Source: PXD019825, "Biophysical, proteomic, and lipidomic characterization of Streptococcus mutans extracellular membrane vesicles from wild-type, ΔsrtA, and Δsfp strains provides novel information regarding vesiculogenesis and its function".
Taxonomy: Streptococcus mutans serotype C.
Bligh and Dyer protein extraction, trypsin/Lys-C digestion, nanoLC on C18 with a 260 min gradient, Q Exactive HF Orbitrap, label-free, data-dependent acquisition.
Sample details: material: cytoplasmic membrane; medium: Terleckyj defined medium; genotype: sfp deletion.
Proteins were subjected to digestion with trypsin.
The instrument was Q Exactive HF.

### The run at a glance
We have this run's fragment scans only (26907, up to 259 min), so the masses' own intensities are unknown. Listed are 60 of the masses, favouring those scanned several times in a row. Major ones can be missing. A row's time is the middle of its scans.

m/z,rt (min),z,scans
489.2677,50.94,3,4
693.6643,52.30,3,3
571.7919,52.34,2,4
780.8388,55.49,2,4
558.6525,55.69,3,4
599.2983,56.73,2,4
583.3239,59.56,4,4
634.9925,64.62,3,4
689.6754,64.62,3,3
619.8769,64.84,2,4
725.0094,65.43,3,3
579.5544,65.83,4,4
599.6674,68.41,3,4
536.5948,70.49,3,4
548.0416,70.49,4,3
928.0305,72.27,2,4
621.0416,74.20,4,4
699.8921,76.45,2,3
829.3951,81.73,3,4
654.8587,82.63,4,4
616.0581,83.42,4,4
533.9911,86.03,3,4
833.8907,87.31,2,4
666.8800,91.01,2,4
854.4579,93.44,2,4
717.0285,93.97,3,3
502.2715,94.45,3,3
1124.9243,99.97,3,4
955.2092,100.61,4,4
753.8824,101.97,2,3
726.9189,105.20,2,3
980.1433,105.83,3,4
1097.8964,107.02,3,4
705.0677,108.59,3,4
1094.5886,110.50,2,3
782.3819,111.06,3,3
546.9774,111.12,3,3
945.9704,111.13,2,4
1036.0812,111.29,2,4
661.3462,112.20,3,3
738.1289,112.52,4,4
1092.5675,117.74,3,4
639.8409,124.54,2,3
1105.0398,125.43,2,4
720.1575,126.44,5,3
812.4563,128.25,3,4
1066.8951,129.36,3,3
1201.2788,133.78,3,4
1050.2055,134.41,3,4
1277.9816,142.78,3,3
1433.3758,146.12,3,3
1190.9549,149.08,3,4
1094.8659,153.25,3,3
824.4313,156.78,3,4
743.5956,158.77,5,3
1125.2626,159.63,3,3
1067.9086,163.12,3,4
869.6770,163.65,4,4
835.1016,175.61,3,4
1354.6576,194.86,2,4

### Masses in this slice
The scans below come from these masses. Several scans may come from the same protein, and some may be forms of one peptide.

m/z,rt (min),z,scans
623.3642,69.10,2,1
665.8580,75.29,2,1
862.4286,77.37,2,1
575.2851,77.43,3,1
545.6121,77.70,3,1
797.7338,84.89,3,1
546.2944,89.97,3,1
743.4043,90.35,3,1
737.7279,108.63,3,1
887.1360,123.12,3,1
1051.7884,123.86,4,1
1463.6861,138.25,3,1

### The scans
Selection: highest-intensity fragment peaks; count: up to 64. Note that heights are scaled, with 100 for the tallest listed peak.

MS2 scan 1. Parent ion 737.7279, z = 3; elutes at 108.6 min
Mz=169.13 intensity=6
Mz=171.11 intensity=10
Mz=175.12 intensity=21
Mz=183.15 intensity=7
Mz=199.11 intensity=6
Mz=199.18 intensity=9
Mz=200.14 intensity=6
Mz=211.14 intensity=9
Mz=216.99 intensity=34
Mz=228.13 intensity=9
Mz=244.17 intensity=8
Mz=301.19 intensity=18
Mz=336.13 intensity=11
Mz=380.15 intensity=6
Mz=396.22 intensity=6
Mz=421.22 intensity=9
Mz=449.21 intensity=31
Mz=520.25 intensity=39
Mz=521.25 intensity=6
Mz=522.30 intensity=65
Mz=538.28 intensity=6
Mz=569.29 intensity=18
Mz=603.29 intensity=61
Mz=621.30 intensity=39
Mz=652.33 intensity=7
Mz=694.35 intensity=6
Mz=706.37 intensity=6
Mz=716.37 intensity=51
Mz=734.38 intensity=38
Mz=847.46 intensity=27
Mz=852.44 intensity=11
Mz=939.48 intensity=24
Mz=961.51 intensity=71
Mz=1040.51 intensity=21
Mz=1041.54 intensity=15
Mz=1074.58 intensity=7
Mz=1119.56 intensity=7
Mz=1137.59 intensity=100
Peak labels:
171.11  internal PT-CO
183.15  internal IP-CO
199.11  internal PT
200.14  internal LN-CO
211.14  internal IP
228.13  internal LN
336.13  b3+
421.22  a4+
449.21  b4+
520.25  b5+
538.28  y4+
569.29  y10++
603.29  b6-H2O+
621.30  b6+
652.33  y5+
716.37  b7-H2O+
734.38  b7+
847.46  b8+
852.44  y7+
939.48  y8+
961.51  b9+
1040.51  y9+
1074.58  b10+
1119.56  y10-H2O+
1137.59  y10+
ID: [-17.0265]-QSHLATILNIPTSSLNEYVK
Certainty: confident, 99%
Other candidates: none
From: Transcriptional regulator (A0A0H5BB73)

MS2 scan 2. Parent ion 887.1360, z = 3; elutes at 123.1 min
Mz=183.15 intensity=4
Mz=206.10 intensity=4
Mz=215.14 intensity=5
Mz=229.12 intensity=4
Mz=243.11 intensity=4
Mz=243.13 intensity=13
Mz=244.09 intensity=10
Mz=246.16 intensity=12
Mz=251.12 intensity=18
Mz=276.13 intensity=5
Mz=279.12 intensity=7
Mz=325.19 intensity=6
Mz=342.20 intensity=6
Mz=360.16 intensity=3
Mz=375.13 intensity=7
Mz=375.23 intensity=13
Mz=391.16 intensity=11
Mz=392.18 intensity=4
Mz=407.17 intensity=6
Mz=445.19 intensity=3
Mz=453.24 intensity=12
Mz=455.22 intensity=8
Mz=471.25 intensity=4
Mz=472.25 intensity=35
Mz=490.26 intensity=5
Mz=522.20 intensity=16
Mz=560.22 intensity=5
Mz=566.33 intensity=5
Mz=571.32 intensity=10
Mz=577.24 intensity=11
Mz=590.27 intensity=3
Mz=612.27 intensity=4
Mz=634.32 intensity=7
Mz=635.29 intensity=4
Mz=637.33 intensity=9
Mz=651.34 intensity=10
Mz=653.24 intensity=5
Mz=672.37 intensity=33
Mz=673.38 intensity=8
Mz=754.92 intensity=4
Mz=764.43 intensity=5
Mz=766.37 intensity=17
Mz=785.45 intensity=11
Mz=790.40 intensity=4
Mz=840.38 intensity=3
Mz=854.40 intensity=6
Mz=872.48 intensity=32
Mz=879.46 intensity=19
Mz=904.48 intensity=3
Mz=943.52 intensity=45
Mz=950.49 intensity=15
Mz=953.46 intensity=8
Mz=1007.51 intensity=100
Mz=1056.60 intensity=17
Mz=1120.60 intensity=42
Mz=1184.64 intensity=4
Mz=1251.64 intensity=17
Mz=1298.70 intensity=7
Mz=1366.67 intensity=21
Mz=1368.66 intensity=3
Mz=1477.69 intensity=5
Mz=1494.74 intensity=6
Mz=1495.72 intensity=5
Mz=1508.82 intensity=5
Peak labels:
215.14  a2+
243.13  b2+
246.16  y2+
325.19  internal PLN
342.20  b3+
453.24  internal PLNQ
455.22  y4-NH3+
471.25  b4+
472.25  y4+
566.33  internal PLNQL
571.32  y5+
651.34  internal PTPLNQ
672.37  y6+
754.92  y14++
785.45  y7+
854.40  b7+
872.48  y8+
943.52  y9+
953.46  b8+
1056.60  y10+
1298.70  y12+
ID: IEVEYYGVPTPLNQLASITVPEAR
Certainty: confident, 99%
Other candidates: none
From: Ribosome-recycling factor (frr, Q8DSY2)
Apparently also in the isolation window: MFQDMIGAIEFDVTR, 2+, precursor 886.92. Ions: b2+ 279.12, y3+ 375.23, b3+ 407.17, y4+ 490.26, b4+ 522.20, y5+ 637.33, y6+ 766.37, y7+ 879.46, y8+ 950.49, y9+ 1007.51, y10+ 1120.60, y11+ 1251.64, y12+ 1366.67

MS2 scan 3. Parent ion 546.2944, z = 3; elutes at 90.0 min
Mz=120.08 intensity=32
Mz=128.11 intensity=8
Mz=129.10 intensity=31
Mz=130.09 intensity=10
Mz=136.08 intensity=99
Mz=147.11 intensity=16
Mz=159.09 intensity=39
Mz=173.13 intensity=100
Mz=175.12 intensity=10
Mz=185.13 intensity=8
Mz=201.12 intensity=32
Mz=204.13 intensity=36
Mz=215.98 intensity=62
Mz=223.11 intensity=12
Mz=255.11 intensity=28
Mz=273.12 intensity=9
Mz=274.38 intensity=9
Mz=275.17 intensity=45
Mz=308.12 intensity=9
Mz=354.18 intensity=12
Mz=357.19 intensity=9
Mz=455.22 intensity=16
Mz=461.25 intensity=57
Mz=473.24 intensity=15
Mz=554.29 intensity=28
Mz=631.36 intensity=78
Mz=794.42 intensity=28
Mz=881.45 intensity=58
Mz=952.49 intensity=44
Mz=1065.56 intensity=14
Peak labels:
129.10  y1-H2O+
130.09  y1-NH3+
136.08  immonium Y
147.11  y1+
159.09  immonium W
173.13  a2+
185.13  internal LA
201.12  b2+
204.13  y2+
255.11  internal GNT-H2O
273.12  internal GNT
275.17  y3+
308.12  internal SYG
354.18  b4-H2O+
357.19  internal GLW
455.22  b5-H2O+
461.25  y4+
473.24  b5+
554.29  b6-H2O+
631.36  y6+
794.42  y7+
881.45  y8+
952.49  y9+
1065.56  y10+
ID: TVGNTVLASYGLWAGK
Certainty: confident, 99%
Other candidates: none
From: Glucosyltransferase (SMU_835, Q8DUR8)

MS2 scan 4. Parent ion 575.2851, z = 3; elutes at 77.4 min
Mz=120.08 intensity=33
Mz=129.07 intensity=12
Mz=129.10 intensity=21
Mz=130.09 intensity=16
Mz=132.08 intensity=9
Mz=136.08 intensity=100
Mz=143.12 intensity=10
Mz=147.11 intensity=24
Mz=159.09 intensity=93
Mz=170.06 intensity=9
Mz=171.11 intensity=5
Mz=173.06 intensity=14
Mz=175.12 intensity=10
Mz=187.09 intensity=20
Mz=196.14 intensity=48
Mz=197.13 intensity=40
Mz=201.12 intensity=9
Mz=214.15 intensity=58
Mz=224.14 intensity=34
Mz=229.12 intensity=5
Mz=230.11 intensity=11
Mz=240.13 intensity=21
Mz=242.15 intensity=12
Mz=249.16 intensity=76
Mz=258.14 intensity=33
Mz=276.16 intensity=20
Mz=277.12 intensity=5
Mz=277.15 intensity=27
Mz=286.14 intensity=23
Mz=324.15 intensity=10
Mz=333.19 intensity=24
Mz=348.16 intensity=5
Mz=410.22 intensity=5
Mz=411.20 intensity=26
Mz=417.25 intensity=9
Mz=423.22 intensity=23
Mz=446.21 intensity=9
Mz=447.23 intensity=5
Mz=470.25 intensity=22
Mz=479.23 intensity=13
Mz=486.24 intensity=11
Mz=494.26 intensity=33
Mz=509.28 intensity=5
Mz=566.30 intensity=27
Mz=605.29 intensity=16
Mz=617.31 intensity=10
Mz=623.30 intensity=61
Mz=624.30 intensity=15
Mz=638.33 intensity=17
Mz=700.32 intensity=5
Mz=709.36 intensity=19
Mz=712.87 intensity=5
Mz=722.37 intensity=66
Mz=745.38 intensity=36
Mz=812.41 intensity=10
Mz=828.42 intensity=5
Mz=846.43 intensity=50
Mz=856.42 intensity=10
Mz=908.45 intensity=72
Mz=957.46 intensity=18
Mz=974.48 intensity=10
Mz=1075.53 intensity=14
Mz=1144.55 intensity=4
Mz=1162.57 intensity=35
Peak labels:
120.08  immonium F
129.10  y1-H2O+
130.09  y1-NH3+
136.08  immonium Y
147.11  y1+
159.09  immonium W
173.06  b2+
230.11  internal TGA
258.14  a3+
286.14  b3+
333.19  y2+
470.25  y3+
479.23  y8-NH3++
617.31  y4+
638.33  y11++
745.38  y6+
828.42  y7-H2O+
846.43  y7+
957.46  y8-NH3+
974.48  y8+
1075.53  y9+
1144.55  y10-H2O+
1162.57  y10+
ID: DGIYLSTQTGAFHWK
Certainty: confident, 99%
Other candidates: none
From: Glucosyltransferase (SMU_835, Q8DUR8)

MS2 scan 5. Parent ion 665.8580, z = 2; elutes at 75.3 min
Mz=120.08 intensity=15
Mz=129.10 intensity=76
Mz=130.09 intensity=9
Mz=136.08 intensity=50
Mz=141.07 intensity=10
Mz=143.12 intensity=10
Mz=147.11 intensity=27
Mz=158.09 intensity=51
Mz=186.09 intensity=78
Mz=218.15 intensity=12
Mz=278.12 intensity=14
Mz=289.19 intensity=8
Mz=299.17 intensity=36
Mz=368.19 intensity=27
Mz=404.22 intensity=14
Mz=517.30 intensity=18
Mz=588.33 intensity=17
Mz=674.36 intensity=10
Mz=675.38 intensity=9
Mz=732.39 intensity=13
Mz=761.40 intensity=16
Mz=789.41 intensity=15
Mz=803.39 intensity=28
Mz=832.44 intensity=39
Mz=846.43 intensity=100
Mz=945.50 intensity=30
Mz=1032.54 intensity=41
Peak labels:
129.10  y1-H2O+
130.09  y1-NH3+
147.11  y1+
158.09  a2+
186.09  b2+
299.17  b3+
368.19  b4-H2O+
674.36  y6+
761.40  y7+
832.44  y8+
1032.54  y10+
ID: NAISIASGNWLGK
Certainty: confident, 99%
Other candidates: none
From: Glucosyltransferase (SMU_835, Q8DUR8)

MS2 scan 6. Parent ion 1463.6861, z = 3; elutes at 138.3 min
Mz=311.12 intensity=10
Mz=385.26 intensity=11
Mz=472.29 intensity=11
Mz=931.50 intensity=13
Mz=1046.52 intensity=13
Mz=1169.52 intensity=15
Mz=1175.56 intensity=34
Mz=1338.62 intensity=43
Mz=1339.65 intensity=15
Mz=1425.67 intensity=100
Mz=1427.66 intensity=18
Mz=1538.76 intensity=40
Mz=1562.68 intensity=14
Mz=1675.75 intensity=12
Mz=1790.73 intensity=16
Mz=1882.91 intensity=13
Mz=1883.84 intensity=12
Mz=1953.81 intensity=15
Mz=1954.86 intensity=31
Peak labels:
385.26  y3+
472.29  y4+
931.50  y8+
1046.52  y9+
1175.56  y10+
1338.62  y11+
1425.67  y12+
1538.76  y13+
1562.68  b13+
1675.75  b14+
ID: MFHFYNTNLSSGYIDYPNLTETELISYEDMLNTSLPR
Certainty: probable, 90%
Other candidates: none
From: Glucosyltransferase (SMU_835, Q8DUR8)

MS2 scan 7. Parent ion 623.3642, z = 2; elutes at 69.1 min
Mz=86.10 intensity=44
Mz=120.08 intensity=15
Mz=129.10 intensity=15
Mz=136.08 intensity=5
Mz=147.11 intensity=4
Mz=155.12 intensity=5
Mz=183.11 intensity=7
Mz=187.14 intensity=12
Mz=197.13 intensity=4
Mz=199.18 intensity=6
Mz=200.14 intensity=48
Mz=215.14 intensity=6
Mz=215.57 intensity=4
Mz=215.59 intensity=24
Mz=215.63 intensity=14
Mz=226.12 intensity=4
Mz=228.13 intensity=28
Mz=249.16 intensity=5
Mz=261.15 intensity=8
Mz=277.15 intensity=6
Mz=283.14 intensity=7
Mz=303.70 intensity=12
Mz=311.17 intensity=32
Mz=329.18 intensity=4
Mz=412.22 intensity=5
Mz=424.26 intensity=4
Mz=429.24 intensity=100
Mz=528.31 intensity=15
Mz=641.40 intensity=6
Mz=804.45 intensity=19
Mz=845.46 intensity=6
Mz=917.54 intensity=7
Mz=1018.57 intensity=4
Peak labels:
86.10  immonium L/I
129.10  y1-H2O+
136.08  immonium Y
147.11  y1+
187.14  internal LT-CO
197.13  internal VP
200.14  a2+
215.14  internal LT
228.13  b2+
249.16  internal LY-CO
261.15  y2+
277.15  internal LY
283.14  internal PAN
311.17  b3-H2O+
329.18  b3+
412.22  y4-NH3+
424.26  b4-H2O+
429.24  y4+
528.31  y5+
641.40  y6+
804.45  y7+
917.54  y8+
ID: NLTLYIVPANK
Certainty: confident, 99%
Other candidates: none
From: DUF6287 domain-containing protein (Q53UB4)

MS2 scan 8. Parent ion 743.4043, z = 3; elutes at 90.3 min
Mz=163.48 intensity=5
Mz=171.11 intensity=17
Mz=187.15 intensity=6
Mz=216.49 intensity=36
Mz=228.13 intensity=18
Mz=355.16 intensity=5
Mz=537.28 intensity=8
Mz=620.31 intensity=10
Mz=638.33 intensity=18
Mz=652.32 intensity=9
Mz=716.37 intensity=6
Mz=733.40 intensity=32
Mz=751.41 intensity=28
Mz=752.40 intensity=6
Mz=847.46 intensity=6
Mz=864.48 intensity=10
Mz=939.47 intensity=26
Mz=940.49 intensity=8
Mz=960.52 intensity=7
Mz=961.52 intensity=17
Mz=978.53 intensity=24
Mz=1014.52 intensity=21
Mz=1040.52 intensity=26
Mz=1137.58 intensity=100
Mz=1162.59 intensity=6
Against scan 1, the neutral mass is about 17.03 Da heavier. Recurring here: that scan's y5+, y8+, y9+ and y10+. Shifted by that mass: that scan's b5+ to 537.28, b6+ to 638.33, b7+ to 751.41, b8+ to 864.48, b9+ to 978.53.
Peak labels:
228.13  internal LN
537.28  b5+
620.31  b6-H2O+
638.33  b6+
652.32  y5+
733.40  b7-H2O+
751.41  b7+
847.46  b8-NH3+
864.48  b8+
939.47  y8+
960.52  b9-H2O+
961.52  b9-NH3+
978.53  b9+
1040.52  y9+
1137.58  y10+
ID: QSHLATILNIPTSSLNEYVK
Certainty: probable, 90%
Other candidates: none
From: Transcriptional regulator (A0A0H5BB73)

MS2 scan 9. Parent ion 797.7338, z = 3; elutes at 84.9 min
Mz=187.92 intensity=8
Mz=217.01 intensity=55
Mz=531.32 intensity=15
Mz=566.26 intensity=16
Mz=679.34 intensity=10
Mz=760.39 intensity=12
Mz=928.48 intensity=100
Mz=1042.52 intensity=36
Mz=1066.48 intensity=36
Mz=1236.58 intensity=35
Peak labels:
531.32  y5+
566.26  b5+
679.34  b6+
760.39  y7+
928.48  y9+
1042.52  y10+
1066.48  b10+
1236.58  b12+
ID: DIEHAINASDIGINPANDGSVIR
Certainty: probable, 90%
Other candidates: none
From: Ribosome-recycling factor (frr, Q8DSY2)

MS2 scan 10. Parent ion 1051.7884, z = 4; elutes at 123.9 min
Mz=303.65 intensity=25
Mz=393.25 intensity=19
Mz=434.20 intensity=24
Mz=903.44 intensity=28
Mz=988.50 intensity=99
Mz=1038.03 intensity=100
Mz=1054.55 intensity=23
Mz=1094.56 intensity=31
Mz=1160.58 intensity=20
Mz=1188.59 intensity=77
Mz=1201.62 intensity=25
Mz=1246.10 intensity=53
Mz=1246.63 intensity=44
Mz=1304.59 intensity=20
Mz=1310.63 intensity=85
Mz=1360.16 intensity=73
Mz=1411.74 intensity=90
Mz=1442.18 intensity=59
Peak labels:
393.25  y3+
1054.55  y9+
1201.62  y10+
1411.74  y12+
ID: QETIKYPIPIPEHDIALTVN[+0.9840]GNSMEPLFYNGDVIFVK as its M+1 isotope
Certainty: possible, 45%
Other candidates: QETIKYPIPIPEHDIALTVNGN[+0.9840]SMEPLFYNGDVIFVK as its M+1 isotope [unlikely, 10%]
From: Transcriptional regulator (A0A0H5BB73), if the peptide is right

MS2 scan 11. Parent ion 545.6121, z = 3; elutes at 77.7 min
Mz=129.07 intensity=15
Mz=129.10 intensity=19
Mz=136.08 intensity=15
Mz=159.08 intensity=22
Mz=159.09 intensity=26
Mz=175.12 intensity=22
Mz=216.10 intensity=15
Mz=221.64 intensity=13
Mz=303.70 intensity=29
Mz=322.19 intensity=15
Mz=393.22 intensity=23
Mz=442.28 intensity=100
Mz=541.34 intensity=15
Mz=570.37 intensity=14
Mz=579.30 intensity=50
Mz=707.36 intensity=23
Peak labels:
159.09  immonium W
175.12  y1+
216.10  b2+
322.19  y2+
393.22  y3+
579.30  y4+
707.36  y5+
ID: NTDIKGDIAQWAFR
Certainty: probable, 90%
Other candidates: none
From: Glucosyltransferase (SMU_835, Q8DUR8)

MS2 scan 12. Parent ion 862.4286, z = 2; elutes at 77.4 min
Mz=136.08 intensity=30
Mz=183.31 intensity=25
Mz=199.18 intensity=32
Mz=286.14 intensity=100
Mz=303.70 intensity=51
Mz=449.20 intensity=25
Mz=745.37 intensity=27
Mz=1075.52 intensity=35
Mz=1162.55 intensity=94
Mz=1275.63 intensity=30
The same neutral mass as scan 4, at another charge and at about the same time. The peaks in common include scan 4's b3+, y6+, y9+ and y10+.
Peak labels:
136.08  immonium Y
286.14  b3+
449.20  b4+
745.37  y6+
1075.52  y9+
1162.55  y10+
1275.63  y11+
ID: DGIYLSTQTGAFHWK
Certainty: probable, 90%
Other candidates: none
From: Glucosyltransferase (SMU_835, Q8DUR8)

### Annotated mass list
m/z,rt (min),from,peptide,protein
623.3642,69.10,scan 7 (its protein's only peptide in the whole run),NLTLYIVPANK,DUF6287 domain-containing protein (Q53UB4) (rests on one peptide)
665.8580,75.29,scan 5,NAISIASGNWLGK,Glucosyltransferase (Q8DUR8)
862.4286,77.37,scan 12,DGIYLSTQTGAFHWK,Glucosyltransferase (Q8DUR8)
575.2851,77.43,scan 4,DGIYLSTQTGAFHWK,Glucosyltransferase (Q8DUR8)
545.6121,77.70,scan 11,NTDIKGDIAQWAFR,Glucosyltransferase (Q8DUR8)
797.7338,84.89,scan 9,DIEHAINASDIGINPANDGSVIR,frr
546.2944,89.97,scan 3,TVGNTVLASYGLWAGK,Glucosyltransferase (Q8DUR8)
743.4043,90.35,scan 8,QSHLATILNIPTSSLNEYVK,Transcriptional regulator (A0A0H5BB73)
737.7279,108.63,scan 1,[-17.0265]-QSHLATILNIPTSSLNEYVK,Transcriptional regulator (A0A0H5BB73)
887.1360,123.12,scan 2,IEVEYYGVPTPLNQLASITVPEAR,frr
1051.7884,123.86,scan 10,QETIKYPIPIPEHDIALTVN[+0.9840]GNSMEPLFYNGDVIFVK as its M+1 isotope (only a guess),"Transcriptional regulator (A0A0H5BB73), if the peptide is right"
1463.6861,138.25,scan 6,MFHFYNTNLSSGYIDYPNLTETELISYEDMLNTSLPR,Glucosyltransferase (Q8DUR8)

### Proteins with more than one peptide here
- Scans 2 and 9: 2 peptides of Ribosome-recycling factor (frr, Q8DSY2). These scans cover residues 40-63 and 77-99 of its 185 residues.
- Scans 3, 4, 5, 6, 11 and 12: 5 peptides of Glucosyltransferase (SMU_835, Q8DUR8). These scans cover residues 49-61, 299-328, 368-382 and 398-434 of its 603 residues.